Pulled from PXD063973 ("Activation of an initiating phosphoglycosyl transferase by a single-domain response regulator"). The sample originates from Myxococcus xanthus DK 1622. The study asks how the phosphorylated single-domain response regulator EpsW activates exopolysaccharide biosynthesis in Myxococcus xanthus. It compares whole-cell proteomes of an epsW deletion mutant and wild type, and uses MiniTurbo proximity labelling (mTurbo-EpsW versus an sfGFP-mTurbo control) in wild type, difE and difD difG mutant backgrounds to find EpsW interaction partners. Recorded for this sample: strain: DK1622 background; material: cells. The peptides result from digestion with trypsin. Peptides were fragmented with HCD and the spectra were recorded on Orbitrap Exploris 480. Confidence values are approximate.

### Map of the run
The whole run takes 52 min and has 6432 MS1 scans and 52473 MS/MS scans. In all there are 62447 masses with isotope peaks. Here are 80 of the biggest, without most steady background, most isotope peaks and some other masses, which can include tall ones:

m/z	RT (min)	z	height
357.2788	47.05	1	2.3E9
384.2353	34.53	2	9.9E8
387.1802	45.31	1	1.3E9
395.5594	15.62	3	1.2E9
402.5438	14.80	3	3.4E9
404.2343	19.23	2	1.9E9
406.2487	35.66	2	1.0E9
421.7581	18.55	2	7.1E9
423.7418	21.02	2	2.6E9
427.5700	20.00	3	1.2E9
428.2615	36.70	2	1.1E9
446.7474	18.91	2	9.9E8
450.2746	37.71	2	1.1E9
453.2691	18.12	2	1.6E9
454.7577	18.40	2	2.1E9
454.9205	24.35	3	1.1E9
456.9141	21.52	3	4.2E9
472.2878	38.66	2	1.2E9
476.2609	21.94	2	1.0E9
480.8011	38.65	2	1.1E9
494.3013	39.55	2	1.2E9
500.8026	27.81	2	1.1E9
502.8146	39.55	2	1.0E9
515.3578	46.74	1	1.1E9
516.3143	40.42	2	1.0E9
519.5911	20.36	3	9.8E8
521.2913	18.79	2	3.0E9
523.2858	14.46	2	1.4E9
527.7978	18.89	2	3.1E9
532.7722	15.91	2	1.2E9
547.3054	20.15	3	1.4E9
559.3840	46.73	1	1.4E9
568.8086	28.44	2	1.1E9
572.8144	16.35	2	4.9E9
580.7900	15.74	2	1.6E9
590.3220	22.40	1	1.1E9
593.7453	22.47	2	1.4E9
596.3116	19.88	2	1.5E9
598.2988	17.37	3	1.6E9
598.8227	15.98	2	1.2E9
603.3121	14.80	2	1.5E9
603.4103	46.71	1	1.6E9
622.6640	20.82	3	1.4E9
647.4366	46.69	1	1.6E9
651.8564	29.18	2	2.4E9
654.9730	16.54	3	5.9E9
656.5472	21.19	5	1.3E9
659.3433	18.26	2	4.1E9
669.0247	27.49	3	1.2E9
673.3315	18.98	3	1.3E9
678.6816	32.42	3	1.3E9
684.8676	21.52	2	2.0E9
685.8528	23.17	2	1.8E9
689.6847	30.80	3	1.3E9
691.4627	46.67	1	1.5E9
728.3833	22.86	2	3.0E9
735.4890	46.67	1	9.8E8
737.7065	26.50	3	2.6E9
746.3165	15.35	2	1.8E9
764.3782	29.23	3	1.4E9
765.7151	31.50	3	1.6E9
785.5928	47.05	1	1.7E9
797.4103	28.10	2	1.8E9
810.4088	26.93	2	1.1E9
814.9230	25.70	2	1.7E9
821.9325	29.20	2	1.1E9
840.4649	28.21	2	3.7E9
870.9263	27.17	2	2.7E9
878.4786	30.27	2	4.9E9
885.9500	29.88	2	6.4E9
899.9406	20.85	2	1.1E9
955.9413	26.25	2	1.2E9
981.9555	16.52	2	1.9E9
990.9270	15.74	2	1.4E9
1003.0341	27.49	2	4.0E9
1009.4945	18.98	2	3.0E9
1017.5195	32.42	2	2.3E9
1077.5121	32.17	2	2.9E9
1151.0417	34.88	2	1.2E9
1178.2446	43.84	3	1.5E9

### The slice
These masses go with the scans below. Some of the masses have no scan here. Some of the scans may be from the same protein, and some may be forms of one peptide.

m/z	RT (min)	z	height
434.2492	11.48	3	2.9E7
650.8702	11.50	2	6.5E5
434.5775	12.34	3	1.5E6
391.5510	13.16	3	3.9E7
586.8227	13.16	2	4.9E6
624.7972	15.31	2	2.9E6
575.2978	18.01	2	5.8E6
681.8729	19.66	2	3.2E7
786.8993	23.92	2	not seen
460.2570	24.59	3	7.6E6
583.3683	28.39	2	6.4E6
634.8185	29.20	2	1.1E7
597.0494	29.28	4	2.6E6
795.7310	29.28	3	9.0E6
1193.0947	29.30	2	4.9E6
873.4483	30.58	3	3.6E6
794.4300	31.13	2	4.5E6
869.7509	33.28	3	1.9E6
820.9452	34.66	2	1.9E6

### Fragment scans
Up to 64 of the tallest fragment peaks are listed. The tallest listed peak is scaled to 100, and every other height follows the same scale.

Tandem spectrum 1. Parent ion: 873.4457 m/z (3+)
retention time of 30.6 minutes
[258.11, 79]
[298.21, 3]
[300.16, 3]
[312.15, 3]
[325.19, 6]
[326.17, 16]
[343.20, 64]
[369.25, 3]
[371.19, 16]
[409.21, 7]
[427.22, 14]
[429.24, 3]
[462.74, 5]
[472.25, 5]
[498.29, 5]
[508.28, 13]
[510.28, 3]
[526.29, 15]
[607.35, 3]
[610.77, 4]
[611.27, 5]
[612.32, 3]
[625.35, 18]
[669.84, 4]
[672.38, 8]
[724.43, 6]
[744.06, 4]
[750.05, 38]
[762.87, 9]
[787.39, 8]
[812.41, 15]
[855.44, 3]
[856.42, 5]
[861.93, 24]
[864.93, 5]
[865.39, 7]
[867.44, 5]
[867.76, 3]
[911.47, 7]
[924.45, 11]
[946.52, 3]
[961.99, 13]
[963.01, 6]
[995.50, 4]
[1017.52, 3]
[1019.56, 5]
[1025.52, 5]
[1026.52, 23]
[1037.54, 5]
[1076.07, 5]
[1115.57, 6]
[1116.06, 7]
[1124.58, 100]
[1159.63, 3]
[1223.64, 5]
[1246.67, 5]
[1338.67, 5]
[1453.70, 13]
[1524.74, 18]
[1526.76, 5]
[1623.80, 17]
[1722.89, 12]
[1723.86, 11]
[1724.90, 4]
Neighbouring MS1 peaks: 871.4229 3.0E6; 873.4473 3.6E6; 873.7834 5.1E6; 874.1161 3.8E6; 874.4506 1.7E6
Identified fragments:
472.25 y4+
672.38 y6+
787.39 y7+
924.45 y8+
462.74 y8++
1037.54 y9+
1124.58 y10+
1223.64 y11+
612.32 y11++
1338.67 y12+
669.84 y12++
1453.70 y13+
1524.74 y14+
762.87 y14++
1623.80 y15+
812.41 y15++
1722.89 y16+
861.93 y16++
911.47 y17++
961.99 y18++
1026.52 y19++
1076.07 y20++
258.11 b3+
371.19 b4+
1017.52 y19-H2O++
1115.57 y21-H2O++
1116.06 y21-NH3++
343.20 a4+
867.44 parent-H2O+++
867.76 parent-NH3+++
298.21 int. VVV
300.16 int. EGI
326.17 int. PVE
369.25 int. VVVA
427.22 int. PVET
429.24 int. VETV
526.29 int. PVETV
625.35 int. PVETVV
Proposed peptide: AEGIPVETVVVADDVSLHDTVEPAR
Posterior probability: 0.99
Source protein: Dihydroxyacetone kinase family protein (MXAN_0618, Q1DEN7)

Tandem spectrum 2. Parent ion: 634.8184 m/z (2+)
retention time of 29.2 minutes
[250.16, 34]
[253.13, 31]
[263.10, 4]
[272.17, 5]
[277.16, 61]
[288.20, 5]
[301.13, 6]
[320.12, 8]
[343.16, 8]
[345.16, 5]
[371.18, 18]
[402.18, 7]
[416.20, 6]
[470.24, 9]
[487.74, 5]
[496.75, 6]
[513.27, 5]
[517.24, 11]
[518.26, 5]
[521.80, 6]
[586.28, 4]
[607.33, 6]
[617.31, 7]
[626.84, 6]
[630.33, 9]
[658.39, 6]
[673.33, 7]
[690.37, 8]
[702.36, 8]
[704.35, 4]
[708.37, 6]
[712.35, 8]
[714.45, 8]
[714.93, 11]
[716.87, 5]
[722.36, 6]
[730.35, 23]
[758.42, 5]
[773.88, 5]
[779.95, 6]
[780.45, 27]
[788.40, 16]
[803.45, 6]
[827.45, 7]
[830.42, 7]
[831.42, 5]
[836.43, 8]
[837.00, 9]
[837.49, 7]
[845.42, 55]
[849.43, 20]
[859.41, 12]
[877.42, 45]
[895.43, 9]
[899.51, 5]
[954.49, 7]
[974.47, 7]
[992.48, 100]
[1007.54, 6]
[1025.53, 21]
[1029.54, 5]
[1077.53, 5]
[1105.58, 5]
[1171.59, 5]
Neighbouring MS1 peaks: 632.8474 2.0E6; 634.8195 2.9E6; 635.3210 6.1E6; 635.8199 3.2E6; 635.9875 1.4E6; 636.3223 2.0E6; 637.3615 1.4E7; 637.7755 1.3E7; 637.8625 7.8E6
Identified fragments:
253.13 y2+
416.20 y3+
517.24 y4+
630.33 y5+
788.40 y7+
845.42 y8+
992.48 y9+
496.75 y9++
1105.58 y10+
277.16 b2+
974.47 y9-H2O+
487.74 y9-H2O++
402.18 int. TYH
Proposed peptide: YIFGGTLTYHP
Posterior probability: 0.99
Source protein: Outer membrane beta-barrel domain-containing protein (MXAN_2540, Q1D9B4)

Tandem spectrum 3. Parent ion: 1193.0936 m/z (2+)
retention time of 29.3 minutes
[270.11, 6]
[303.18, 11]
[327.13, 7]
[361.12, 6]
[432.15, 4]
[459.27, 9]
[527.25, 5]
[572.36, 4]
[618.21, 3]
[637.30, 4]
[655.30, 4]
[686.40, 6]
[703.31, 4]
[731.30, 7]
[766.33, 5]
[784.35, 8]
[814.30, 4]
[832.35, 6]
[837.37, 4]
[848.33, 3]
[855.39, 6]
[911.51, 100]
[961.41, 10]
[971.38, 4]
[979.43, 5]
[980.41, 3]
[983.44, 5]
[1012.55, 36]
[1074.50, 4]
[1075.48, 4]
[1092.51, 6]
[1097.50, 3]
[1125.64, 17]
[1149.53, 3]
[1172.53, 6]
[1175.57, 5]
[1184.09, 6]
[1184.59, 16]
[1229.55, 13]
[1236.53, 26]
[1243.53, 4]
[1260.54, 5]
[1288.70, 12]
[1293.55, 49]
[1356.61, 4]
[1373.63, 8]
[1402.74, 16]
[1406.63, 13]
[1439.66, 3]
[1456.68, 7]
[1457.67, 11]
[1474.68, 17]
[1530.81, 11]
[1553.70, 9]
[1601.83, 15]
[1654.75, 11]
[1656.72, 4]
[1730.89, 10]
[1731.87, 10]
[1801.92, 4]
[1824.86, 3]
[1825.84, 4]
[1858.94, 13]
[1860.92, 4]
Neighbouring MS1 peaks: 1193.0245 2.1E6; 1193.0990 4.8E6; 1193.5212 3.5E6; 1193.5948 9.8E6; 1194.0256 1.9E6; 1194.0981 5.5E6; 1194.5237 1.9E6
Identified fragments:
303.18 y3+
459.27 y5+
686.40 y7+
911.51 y10+
1012.55 y11+
1125.64 y12+
1288.70 y13+
1402.74 y14+
1530.81 y15+
1601.83 y16+
1730.89 y17+
1801.92 y18+
1858.94 y19+
327.13 b4+
527.25 b6+
655.30 b8+
784.35 b9+
855.39 b10+
983.44 b11+
1097.50 b12+
1260.54 b13+
1373.63 b14+
1474.68 b15+
637.30 b8-H2O+
766.33 b9-H2O+
837.37 b10-H2O+
1243.53 b13-NH3+
1356.61 b14-NH3+
1456.68 b15-H2O+
1457.67 b15-NH3+
1553.70 b16-H2O+
1184.09 parent-H2O++
1184.59 parent-NH3++
270.11 int. PGD
Proposed peptide: GPGDSLGAEAQNYLTPGANLGVGAR
Posterior probability: 0.98
Source protein: Outer membrane beta-barrel domain-containing protein (MXAN_2540, Q1D9B4)
Another precursor seems to contribute: AC(cam)EAEGLTFIGPPASAMDSM(ox)GEK (2+, m/z 1193.02): b3+ 361.12, b4+ 432.15, b7+ 731.30, b8+ 832.35, y9+ 971.38, b10+ 1092.51, y12+ 1236.53, y13+ 1293.55, y14+ 1406.63, y16+ 1654.75, y18+ 1824.86

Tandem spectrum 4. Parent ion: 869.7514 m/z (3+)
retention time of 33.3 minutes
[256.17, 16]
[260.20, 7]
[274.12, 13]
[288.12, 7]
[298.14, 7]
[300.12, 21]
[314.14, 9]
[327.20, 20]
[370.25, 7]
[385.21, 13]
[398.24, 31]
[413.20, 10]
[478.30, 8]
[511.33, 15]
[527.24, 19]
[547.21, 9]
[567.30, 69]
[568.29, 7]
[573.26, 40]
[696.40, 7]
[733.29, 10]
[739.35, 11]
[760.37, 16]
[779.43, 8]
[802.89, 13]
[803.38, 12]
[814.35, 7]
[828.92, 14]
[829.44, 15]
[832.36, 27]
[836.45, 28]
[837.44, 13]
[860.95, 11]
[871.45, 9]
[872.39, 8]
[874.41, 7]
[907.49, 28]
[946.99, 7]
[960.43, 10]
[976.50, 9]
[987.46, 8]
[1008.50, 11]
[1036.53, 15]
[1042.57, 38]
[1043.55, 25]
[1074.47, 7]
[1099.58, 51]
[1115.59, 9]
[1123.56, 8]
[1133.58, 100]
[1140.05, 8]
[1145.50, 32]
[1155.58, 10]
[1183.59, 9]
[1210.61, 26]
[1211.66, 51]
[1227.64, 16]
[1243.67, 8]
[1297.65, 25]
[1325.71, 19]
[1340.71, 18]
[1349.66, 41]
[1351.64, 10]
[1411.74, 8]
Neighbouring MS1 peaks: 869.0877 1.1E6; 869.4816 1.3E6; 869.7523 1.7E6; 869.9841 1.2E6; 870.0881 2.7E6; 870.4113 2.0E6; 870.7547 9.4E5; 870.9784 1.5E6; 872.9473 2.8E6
Identified fragments:
260.20 y2+
478.30 y4+
779.43 y7+
836.45 y8+
907.49 y9+
1036.53 y10+
1133.58 y11+
567.30 y11++
1349.66 y13+
274.12 b2+
547.21 b5+
733.29 b6+
832.36 b7+
960.43 b9+
1074.47 b10+
1145.50 b11+
814.35 b7-H2O+
298.14 int. PEA
314.14 int. GANA
Proposed peptide: LC(cam)SGEWVGANAISEPEAGSDVFALK
Posterior probability: 0.99
Source protein: Acyl-CoA dehydrogenase (MXAN_4304, Q1D4E4)
Another precursor seems to contribute: AALAALQGPPDTIAAMVK (2+, m/z 869.48): b3+ 256.17, b4+ 327.20, b5+ 398.24, b8+ 696.40, y10+ 1042.57, y11+ 1099.58, y12+ 1227.64

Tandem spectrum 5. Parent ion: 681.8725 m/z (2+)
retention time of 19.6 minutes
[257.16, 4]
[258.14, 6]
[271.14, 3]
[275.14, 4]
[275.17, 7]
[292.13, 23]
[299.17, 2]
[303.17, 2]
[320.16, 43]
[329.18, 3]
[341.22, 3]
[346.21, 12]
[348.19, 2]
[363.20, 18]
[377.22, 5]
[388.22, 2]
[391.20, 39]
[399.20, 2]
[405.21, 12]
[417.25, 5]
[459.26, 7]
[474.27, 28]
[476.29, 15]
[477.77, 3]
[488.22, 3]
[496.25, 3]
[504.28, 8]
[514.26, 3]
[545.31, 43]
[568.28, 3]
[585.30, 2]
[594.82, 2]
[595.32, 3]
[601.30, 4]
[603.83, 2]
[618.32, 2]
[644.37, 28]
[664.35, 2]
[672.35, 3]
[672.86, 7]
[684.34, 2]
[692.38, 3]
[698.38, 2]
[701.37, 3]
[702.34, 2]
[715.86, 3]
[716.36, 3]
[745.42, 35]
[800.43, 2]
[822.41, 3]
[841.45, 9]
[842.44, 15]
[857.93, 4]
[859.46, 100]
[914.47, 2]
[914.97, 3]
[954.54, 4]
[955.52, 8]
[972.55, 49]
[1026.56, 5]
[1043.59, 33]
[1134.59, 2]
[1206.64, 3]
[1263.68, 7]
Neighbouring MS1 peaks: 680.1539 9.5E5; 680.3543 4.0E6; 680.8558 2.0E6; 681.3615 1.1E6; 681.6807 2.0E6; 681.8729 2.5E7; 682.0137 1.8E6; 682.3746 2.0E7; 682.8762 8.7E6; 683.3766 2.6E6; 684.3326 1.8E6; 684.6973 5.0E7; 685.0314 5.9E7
Identified fragments:
275.17 y2+
417.25 y4+
474.27 y5+
545.31 y6+
644.37 y7+
745.42 y8+
859.46 y9+
972.55 y10+
1043.59 y11+
1206.64 y12+
603.83 y12++
1263.68 y13+
320.16 b3+
391.20 b4+
504.28 b5+
618.32 b6+
257.16 y2-H2O+
258.14 y2-NH3+
329.18 y3-NH3+
841.45 y9-H2O+
842.44 y9-NH3+
954.54 y10-H2O+
955.52 y10-NH3+
477.77 y10-H2O++
1026.56 y11-NH3+
594.82 y12-H2O++
595.32 y12-NH3++
601.30 b6-NH3+
701.37 b7-H2O+
702.34 b7-NH3+
800.43 b8-H2O+
363.20 a4+
476.29 a5+
271.14 int. AAQ
292.13 int. GYA
299.17 int. AIN
348.19 int. YAI
405.21 int. GYAI
Proposed peptide: VGYAINTVAGAAQK
Posterior probability: 0.99
Source protein: Outer membrane beta-barrel domain-containing protein (MXAN_2540, Q1D9B4)

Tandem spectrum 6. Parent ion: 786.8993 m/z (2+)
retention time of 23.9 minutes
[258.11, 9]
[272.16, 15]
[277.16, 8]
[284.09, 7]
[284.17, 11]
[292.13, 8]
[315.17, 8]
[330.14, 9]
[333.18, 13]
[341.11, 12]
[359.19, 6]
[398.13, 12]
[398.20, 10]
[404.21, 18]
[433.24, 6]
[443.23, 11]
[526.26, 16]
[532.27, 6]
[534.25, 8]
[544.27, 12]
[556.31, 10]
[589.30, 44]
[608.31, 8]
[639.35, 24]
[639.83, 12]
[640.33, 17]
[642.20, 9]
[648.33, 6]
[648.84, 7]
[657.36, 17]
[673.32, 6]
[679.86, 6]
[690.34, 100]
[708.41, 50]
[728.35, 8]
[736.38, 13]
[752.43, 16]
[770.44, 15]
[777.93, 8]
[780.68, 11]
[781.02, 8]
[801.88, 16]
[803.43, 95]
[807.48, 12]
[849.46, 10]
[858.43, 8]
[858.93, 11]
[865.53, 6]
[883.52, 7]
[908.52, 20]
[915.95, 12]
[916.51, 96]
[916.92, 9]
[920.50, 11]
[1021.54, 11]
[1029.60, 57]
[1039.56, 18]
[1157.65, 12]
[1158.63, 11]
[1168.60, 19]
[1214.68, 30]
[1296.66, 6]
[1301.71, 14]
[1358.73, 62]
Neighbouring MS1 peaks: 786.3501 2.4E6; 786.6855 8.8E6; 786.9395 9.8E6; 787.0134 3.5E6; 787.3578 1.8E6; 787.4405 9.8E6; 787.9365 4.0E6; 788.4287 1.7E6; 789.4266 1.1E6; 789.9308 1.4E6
Identified fragments: none made
Proposed peptide: no reliable match
Seems to contain ions of: TLGSGQLLITGQAEGK (2+, m/z 786.94): b3+ 272.16, y3+ 333.18, b4+ 359.19, y4+ 404.21, y5+ 532.27, b6+ 544.27, y6+ 589.30, b7+ 657.36, y7+ 690.34, b8+ 770.44, y8+ 803.43, b9+ 883.52, y9+ 916.51, y10+ 1029.60, y11+ 1157.65, y12+ 1214.68, y13+ 1301.71, y14+ 1358.73

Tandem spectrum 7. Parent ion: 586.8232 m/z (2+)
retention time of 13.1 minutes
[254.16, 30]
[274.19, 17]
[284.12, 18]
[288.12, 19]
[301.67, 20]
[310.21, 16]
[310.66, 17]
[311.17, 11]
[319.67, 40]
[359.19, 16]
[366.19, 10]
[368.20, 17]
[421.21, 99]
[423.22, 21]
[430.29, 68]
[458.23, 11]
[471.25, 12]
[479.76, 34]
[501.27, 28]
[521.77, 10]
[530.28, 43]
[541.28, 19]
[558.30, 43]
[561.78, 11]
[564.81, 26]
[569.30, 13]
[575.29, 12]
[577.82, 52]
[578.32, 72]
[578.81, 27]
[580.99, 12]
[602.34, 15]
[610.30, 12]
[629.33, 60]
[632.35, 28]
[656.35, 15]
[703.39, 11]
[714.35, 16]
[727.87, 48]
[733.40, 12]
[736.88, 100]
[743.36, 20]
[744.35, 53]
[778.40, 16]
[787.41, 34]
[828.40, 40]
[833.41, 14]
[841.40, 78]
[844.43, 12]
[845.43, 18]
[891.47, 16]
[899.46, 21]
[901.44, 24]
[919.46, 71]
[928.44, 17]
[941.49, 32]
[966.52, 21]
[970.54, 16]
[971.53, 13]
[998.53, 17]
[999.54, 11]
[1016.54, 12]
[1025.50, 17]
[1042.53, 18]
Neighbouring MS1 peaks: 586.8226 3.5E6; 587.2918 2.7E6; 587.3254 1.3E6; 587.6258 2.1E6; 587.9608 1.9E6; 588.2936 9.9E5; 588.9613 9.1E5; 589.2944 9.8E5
Identified fragments:
274.19 y2+
430.29 y3+
602.34 y5+
301.67 y5++
366.19 y6++
845.43 y7+
423.22 y7++
479.76 y8++
530.28 y9++
743.36 b7+
899.46 b8+
998.53 b9+
714.35 y6-NH3+
828.40 y7-NH3+
941.49 y8-NH3+
471.25 y8-NH3++
1042.53 y9-NH3+
521.77 y9-NH3++
310.21 b3-H2O+
970.54 a9+
577.82 parent-H2O++
578.32 parent-NH3++
458.23 int. TINE
Proposed peptide: ITINEGDRVR
Posterior probability: 0.99
Source protein: Small ribosomal subunit protein uS17 (rpsQ, Q1D766)
Another precursor seems to contribute: DATPRPPPSPDAGPGEAK (3+, m/z 587.29): b3+ 288.12, y5+ 501.27, b5+ 541.28, y7+ 629.33, y8+ 744.35, y9+ 841.40, b9+ 919.46, y10+ 928.44, y11+ 1025.50

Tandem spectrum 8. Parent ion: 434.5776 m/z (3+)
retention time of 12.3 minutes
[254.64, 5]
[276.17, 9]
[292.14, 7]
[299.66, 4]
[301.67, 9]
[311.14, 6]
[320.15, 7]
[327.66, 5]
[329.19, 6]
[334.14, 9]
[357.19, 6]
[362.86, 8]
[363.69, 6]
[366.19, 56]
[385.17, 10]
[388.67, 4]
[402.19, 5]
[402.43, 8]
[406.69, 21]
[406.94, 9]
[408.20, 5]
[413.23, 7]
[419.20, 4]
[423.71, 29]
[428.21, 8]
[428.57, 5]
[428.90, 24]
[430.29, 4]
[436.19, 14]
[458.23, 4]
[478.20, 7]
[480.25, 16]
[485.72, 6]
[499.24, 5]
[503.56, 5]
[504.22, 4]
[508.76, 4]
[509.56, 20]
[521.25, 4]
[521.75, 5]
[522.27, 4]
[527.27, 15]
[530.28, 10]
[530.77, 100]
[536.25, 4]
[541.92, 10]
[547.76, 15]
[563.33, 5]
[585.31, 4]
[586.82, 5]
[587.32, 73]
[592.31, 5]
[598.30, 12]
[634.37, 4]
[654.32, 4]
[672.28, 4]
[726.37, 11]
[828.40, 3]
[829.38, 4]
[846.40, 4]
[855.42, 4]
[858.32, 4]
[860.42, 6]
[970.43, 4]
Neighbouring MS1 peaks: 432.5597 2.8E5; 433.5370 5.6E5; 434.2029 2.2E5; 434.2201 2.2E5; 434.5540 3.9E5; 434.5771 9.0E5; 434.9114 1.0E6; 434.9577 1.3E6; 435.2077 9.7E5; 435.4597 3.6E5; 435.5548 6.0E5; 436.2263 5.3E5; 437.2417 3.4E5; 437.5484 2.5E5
Compared with scan 7, this peptide measures about 129.08 Da heavier. Shared peaks include scan 7's y3+, y5++ and y6++.
Identified fragments:
430.29 y3+
301.67 y5++
366.19 y6++
423.71 y7++
480.25 y8++
530.77 y9++
587.32 y10++
585.31 y5-NH3+
357.19 y6-H2O++
828.40 y7-H2O+
829.38 y7-NH3+
522.27 y9-NH3++
855.42 b8-NH3+
428.21 b8-NH3++
428.90 parent-NH3+++
Proposed peptide: KITIN(deam)EGDRVR
Posterior probability: 0.99
Source protein: Small ribosomal subunit protein uS17 (rpsQ, Q1D766)

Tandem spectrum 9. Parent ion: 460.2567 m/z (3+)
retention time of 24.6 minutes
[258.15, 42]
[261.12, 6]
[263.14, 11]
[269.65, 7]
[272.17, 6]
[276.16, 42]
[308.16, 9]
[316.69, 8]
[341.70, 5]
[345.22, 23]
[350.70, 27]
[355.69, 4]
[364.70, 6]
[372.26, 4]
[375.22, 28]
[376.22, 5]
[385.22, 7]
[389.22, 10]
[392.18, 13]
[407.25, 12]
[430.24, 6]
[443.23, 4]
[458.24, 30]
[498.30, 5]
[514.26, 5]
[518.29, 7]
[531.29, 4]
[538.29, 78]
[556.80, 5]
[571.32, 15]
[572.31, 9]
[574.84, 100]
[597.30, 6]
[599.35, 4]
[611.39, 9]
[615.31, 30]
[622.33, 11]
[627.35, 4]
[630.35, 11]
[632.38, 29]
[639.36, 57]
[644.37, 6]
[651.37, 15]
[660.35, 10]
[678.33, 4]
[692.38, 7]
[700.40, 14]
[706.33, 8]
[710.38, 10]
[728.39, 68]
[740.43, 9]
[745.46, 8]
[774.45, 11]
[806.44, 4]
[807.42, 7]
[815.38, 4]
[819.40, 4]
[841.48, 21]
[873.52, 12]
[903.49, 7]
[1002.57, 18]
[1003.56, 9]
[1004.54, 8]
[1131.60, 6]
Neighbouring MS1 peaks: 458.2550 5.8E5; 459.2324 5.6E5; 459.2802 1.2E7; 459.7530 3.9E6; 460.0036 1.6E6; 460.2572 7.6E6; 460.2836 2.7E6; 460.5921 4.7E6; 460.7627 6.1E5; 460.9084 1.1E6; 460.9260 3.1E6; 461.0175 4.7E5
Identified fragments:
276.16 y2+
375.22 y3+
538.29 y4+
269.65 y4++
651.37 y5+
518.29 y8++
574.84 y9++
639.36 y10++
615.31 b5+
308.16 b5++
728.39 b6+
364.70 b6++
841.48 b7+
1004.54 b8+
258.15 y2-H2O+
630.35 y10-H2O++
597.30 b5-H2O+
710.38 b6-H2O+
355.69 b6-H2O++
700.40 a6+
263.14 int. YV
376.22 int. IYV
392.18 int. YVE
498.30 int. LRDL
514.26 int. ELRD
Proposed peptide: TELRDLIYVEK
Posterior probability: 0.99
Source protein: Outer membrane beta-barrel domain-containing protein (MXAN_2540, Q1D9B4)

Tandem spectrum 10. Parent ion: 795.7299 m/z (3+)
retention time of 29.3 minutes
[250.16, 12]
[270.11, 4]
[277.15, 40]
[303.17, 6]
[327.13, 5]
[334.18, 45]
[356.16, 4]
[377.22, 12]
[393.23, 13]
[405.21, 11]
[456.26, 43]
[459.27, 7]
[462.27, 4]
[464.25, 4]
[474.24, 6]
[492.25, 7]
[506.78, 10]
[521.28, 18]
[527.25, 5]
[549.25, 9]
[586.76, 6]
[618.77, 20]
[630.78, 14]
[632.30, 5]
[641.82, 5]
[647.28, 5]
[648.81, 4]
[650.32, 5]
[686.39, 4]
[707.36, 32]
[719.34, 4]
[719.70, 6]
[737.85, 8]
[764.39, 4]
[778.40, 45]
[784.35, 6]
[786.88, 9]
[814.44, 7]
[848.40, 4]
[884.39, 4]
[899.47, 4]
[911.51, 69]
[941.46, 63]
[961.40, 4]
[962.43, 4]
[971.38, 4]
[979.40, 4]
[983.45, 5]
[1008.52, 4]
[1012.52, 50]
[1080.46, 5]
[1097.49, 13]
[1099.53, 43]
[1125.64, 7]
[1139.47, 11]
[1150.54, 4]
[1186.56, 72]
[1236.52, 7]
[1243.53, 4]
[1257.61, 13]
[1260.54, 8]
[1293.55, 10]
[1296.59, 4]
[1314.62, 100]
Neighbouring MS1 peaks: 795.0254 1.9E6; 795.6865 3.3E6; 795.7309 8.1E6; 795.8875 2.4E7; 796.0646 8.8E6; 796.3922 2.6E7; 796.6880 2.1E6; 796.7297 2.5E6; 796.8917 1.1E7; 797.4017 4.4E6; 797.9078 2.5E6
The same neutral mass as scan 3, in a different charge state and at about the same time. Recurring here: scan 3's b9+, b11+, b12+, b13+, y5+, y7+, y10+ and y12+.
Identified fragments:
459.27 y5+
686.39 y7+
814.44 y9+
911.51 y10+
456.26 y10++
506.78 y11++
1125.64 y12+
327.13 b4+
527.25 b6+
784.35 b9+
983.45 b11+
1097.49 b12+
1260.54 b13+
1080.46 b12-NH3+
1243.53 b13-NH3+
270.11 int. PGD
Proposed peptide: GPGDSLGAEAQNYLTPGANLGVGAR
Posterior probability: 0.90
Source protein: Outer membrane beta-barrel domain-containing protein (MXAN_2540, Q1D9B4)
Another precursor seems to contribute: YLGASSAYAWQFAR (2+, m/z 795.89): b2+ 277.15, b3+ 334.18, y3+ 393.23, b4+ 405.21, b5+ 492.25, y4+ 521.28, b7+ 650.32, y5+ 707.36, y6+ 778.40, y7+ 941.46, y9+ 1099.53, y10+ 1186.56, y11+ 1257.61, y12+ 1314.62

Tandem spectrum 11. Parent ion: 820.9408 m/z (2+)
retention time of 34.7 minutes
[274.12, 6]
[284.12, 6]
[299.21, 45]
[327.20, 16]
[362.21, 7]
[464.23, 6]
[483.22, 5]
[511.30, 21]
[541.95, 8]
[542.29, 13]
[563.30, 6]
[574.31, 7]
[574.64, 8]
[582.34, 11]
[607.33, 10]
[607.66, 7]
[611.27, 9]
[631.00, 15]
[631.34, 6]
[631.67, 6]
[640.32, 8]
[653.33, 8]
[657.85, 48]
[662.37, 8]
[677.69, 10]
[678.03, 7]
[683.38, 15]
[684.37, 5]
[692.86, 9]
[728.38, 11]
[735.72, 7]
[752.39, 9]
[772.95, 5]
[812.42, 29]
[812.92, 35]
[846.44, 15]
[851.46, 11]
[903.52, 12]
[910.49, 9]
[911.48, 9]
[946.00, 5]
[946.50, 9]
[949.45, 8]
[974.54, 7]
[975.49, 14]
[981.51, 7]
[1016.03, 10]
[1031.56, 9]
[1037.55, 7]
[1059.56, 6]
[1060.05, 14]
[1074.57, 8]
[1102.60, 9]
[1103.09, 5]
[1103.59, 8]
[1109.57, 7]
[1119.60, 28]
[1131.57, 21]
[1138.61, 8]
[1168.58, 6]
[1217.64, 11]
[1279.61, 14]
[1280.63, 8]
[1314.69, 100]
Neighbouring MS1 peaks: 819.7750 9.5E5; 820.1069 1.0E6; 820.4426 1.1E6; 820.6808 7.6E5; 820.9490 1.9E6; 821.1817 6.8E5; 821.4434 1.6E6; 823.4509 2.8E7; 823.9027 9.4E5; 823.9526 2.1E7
Identified fragments:
464.23 y3+
563.30 y4+
662.37 y5+
903.52 y8+
974.54 y9+
1031.56 y10+
1102.60 y11+
1217.64 y12+
1314.69 y13+
657.85 y13++
327.20 b4+
299.21 a4+
812.42 parent-NH3++
284.12 int. PDA
812.92 parent-NH3++ M+1
Proposed peptide: AVGVPDAGAAAVVVWMK
Posterior probability: 0.90
Source protein: Dihydroxyacetone kinase family protein (MXAN_0618, Q1DEN7)

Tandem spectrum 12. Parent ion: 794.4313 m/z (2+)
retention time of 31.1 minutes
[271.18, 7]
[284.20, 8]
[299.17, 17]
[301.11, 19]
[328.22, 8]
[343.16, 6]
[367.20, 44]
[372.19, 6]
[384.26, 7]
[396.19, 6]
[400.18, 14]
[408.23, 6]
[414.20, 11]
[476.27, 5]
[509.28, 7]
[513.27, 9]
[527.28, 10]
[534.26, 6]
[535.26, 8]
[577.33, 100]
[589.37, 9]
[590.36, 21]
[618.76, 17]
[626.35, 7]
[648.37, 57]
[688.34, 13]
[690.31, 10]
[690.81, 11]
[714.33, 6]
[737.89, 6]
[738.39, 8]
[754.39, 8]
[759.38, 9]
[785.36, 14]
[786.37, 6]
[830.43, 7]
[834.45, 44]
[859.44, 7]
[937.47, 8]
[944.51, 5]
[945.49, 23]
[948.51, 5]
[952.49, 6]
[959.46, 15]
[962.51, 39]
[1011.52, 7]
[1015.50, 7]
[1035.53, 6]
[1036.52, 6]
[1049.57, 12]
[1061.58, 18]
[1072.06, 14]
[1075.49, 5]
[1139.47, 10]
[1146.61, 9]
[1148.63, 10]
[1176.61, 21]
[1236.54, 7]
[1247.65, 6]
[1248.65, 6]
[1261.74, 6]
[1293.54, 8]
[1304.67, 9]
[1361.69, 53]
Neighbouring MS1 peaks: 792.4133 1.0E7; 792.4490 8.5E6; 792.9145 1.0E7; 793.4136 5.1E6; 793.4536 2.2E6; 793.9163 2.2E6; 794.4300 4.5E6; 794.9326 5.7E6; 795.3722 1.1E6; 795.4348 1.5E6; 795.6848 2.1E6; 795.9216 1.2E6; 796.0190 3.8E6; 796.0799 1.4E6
Identified fragments:
367.20 y3+
577.33 y5+
648.37 y6+
834.45 y7+
962.51 y8+
1061.58 y9+
1176.61 y10+
1247.65 y11+
1304.67 y12+
1361.69 y13+
737.89 y14++
284.20 b3+
527.28 b6+
626.35 b7+
1011.52 b10+
945.49 y8-NH3+
509.28 b6-H2O+
299.17 int. LGGA
301.11 int. GGAD
343.16 int. DVQ
414.20 int. ADVQ
738.39 y14++ M+1
1248.65 y11+ M+1
Proposed peptide: LLGGADVQWAPIYGK
Posterior probability: 0.99
Source protein: Outer membrane beta-barrel domain-containing protein (MXAN_2540, Q1D9B4)

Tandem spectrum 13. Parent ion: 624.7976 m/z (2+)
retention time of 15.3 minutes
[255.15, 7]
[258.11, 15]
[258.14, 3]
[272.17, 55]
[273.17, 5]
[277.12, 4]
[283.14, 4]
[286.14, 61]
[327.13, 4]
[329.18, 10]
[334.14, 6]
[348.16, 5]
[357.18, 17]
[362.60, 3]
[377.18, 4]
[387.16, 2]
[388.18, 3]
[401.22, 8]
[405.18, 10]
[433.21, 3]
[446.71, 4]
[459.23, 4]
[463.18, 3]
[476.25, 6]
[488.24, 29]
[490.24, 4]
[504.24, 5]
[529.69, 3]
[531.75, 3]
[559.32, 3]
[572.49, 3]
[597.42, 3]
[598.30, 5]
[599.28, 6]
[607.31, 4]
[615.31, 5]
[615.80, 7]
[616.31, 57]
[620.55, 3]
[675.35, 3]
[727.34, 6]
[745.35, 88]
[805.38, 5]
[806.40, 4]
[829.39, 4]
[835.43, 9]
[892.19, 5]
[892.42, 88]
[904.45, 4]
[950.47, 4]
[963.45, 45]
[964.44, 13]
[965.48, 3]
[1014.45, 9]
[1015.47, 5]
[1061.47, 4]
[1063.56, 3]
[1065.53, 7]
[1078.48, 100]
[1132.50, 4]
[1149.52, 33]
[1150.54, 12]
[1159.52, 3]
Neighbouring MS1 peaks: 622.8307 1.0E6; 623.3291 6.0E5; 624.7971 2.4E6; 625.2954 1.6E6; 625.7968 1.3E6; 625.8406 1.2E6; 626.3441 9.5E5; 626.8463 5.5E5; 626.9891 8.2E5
Identified fragments:
272.17 y2+
401.22 y3+
488.24 y4+
616.31 y5+
745.35 y6+
892.42 y7+
446.71 y7++
963.45 y8+
1078.48 y9+
1149.52 y10+
286.14 b3+
357.18 b4+
504.24 b5+
255.15 y2-NH3+
598.30 y5-H2O+
599.28 y5-NH3+
727.34 y6-H2O+
329.18 a4+
476.25 a5+
258.11 int. EQ
277.12 int. FE
334.14 int. DAF
387.16 int. FEQ-H2O
405.18 int. FEQ
463.18 int. DAFE
Proposed peptide: VADAFEQSEPR
Posterior probability: 0.99
Source protein: Dihydroxyacetone kinase family protein (MXAN_0618, Q1DEN7)

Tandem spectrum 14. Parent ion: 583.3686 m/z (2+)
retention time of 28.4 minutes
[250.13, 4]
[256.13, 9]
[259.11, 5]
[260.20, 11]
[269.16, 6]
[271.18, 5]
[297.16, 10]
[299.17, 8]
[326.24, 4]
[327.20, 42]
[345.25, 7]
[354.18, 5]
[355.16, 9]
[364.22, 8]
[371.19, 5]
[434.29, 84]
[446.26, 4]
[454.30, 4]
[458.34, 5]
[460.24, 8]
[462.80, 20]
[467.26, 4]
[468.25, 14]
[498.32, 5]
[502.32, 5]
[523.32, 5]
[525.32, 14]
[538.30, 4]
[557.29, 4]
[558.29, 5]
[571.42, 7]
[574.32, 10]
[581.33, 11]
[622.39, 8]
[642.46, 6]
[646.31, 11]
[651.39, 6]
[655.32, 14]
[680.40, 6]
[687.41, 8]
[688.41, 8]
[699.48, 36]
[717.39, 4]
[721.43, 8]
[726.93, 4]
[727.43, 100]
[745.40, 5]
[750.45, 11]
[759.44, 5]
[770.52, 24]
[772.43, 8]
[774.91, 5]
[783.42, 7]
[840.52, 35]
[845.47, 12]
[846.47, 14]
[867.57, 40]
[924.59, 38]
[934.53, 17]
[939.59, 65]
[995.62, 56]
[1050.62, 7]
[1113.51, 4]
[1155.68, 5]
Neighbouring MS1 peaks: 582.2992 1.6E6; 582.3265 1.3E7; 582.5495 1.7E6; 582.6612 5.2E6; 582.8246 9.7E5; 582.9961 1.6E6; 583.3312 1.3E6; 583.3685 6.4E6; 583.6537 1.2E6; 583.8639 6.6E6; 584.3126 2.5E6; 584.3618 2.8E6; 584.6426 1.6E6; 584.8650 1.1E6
Identified fragments:
345.25 y3+
458.34 y4+
571.42 y5+
642.46 y6+
699.48 y7+
770.52 y8+
867.57 y9+
434.29 y9++
924.59 y10+
462.80 y10++
995.62 y11+
498.32 y11++
299.17 b4+
467.26 b6+
271.18 a4+
297.16 int. AGPA
326.24 int. LLV
523.32 int. PAGALL
Proposed peptide: AVAGPAGALLVVK
Posterior probability: 0.99
Source protein: Dihydroxyacetone kinase family protein (MXAN_0618, Q1DEN7)
Another precursor seems to contribute: VQVIPQELLK (2+, m/z 583.86): y2+ 260.20, b3+ 327.20, y4+ 502.32, y6+ 727.43, y7+ 840.52, y8+ 939.59

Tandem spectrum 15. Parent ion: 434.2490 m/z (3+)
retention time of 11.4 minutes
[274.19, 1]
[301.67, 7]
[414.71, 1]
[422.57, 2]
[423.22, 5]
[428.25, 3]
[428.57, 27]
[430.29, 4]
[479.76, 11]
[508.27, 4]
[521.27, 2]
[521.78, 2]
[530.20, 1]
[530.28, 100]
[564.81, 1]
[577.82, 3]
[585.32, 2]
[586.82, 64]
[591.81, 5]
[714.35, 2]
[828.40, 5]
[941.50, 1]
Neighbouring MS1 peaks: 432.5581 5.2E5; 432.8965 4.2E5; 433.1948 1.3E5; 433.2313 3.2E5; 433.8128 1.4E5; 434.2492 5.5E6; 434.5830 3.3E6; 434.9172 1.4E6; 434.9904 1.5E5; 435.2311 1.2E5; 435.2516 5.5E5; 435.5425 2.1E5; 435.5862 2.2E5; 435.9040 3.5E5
Compared with scan 8, this peptide measures about 0.99 Da lighter. Shared peaks include scan 8's y3+ and y5++. Moved by the same mass, divided by the ion's charge: that scan's y7++ to 423.22, y8++ to 479.76, y9++ to 530.28, y10++ to 586.82.
Identified fragments:
274.19 y2+
430.29 y3+
301.67 y5++
423.22 y7++
479.76 y8++
530.28 y9++
586.82 y10++
585.32 y5-NH3+
714.35 y6-NH3+
828.40 y7-NH3+
414.71 y7-NH3++
521.27 y9-H2O++
577.82 y10-H2O++
428.25 parent-H2O+++
428.57 parent-NH3+++
521.78 y9-H2O++ M+1
Proposed peptide: KITINEGDRVR
Posterior probability: 0.99
Source protein: Small ribosomal subunit protein uS17 (rpsQ, Q1D766)

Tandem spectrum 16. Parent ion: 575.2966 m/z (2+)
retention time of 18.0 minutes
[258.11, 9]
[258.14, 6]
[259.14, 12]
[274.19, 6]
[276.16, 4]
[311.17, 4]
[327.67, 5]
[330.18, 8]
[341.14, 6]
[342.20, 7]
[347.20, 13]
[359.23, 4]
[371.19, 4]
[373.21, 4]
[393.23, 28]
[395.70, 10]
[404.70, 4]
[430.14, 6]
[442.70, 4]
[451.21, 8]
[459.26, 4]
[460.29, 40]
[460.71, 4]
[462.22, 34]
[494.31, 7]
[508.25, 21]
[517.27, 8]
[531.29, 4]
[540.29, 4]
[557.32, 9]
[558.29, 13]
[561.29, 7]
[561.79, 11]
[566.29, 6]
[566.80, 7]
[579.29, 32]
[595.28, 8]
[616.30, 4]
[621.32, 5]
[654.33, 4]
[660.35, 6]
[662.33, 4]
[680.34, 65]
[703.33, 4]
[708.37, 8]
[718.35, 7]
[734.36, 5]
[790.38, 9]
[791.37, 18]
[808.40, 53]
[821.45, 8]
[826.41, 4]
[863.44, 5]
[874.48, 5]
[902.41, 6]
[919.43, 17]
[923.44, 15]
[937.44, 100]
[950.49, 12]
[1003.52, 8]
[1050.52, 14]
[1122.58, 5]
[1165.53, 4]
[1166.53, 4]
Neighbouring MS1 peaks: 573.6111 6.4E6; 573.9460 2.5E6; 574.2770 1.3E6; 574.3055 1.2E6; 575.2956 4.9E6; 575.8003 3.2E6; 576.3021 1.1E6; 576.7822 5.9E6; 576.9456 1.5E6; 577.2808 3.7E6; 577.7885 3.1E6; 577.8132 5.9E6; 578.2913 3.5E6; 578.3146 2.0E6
Identified fragments:
393.23 y3+
508.25 y4+
579.29 y5+
680.34 y6+
808.40 y7+
404.70 y7++
937.44 y8+
1050.52 y9+
342.20 b3+
662.33 y6-H2O+
790.38 y7-H2O+
791.37 y7-NH3+
395.70 y7-H2O++
919.43 y8-H2O+
460.71 y8-NH3++
566.29 parent-H2O++
258.11 int. EQ
371.19 int. LEQ
566.80 parent-H2O++ M+1
Proposed peptide: VLEQTADFAR
Posterior probability: 0.99
Source protein: Acyl-CoA dehydrogenase (MXAN_4304, Q1D4E4)

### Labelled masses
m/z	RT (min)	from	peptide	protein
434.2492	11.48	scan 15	KITINEGDRVR	rpsQ
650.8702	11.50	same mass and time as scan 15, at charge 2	KITINEGDRVR	rpsQ
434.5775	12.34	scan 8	KITIN(deam)EGDRVR	rpsQ
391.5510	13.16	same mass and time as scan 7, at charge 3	ITINEGDRVR	rpsQ
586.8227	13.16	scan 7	ITINEGDRVR	rpsQ
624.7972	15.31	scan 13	VADAFEQSEPR	Dihydroxyacetone kinase family protein (Q1DEN7)
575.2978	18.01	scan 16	VLEQTADFAR	Acyl-CoA dehydrogenase (Q1D4E4)
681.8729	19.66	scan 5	VGYAINTVAGAAQK	Outer membrane beta-barrel domain-containing protein (Q1D9B4)
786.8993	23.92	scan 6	unknown	-
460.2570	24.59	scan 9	TELRDLIYVEK	Outer membrane beta-barrel domain-containing protein (Q1D9B4)
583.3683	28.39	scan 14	AVAGPAGALLVVK	Dihydroxyacetone kinase family protein (Q1DEN7)
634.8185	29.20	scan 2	YIFGGTLTYHP	Outer membrane beta-barrel domain-containing protein (Q1D9B4)
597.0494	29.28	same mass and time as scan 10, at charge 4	GPGDSLGAEAQNYLTPGANLGVGAR	Outer membrane beta-barrel domain-containing protein (Q1D9B4)
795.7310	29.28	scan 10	GPGDSLGAEAQNYLTPGANLGVGAR	Outer membrane beta-barrel domain-containing protein (Q1D9B4)
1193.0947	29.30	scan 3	GPGDSLGAEAQNYLTPGANLGVGAR	Outer membrane beta-barrel domain-containing protein (Q1D9B4)
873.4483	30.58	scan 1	AEGIPVETVVVADDVSLHDTVEPAR	Dihydroxyacetone kinase family protein (Q1DEN7)
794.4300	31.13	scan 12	LLGGADVQWAPIYGK	Outer membrane beta-barrel domain-containing protein (Q1D9B4)
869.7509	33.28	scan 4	LC(cam)SGEWVGANAISEPEAGSDVFALK	Acyl-CoA dehydrogenase (Q1D4E4)
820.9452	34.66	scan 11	AVGVPDAGAAAVVVWMK	Dihydroxyacetone kinase family protein (Q1DEN7)

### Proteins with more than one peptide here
- Scans 1, 11, 13 and 14: 4 peptides of Dihydroxyacetone kinase family protein (MXAN_0618, Q1DEN7). These scans cover residues 95-107, 125-149, 374-384 and 543-559 of its 566 residues.
- Scans 2, 3, 5, 9, 10 and 12: 5 peptides of Outer membrane beta-barrel domain-containing protein (MXAN_2540, Q1D9B4). These scans cover residues 79-89, 99-112, 144-158, 184-208 and 219-229 of its 256 residues.
- Scans 4 and 16: 2 peptides of Acyl-CoA dehydrogenase (MXAN_4304, Q1D4E4). These scans cover residues 114-138 and 257-266 of its 379 residues.
- Scans 7, 8 and 15: 2 peptides of Small ribosomal subunit protein uS17 (rpsQ, Q1D766). These scans cover residues 73-83 of its 108 residues.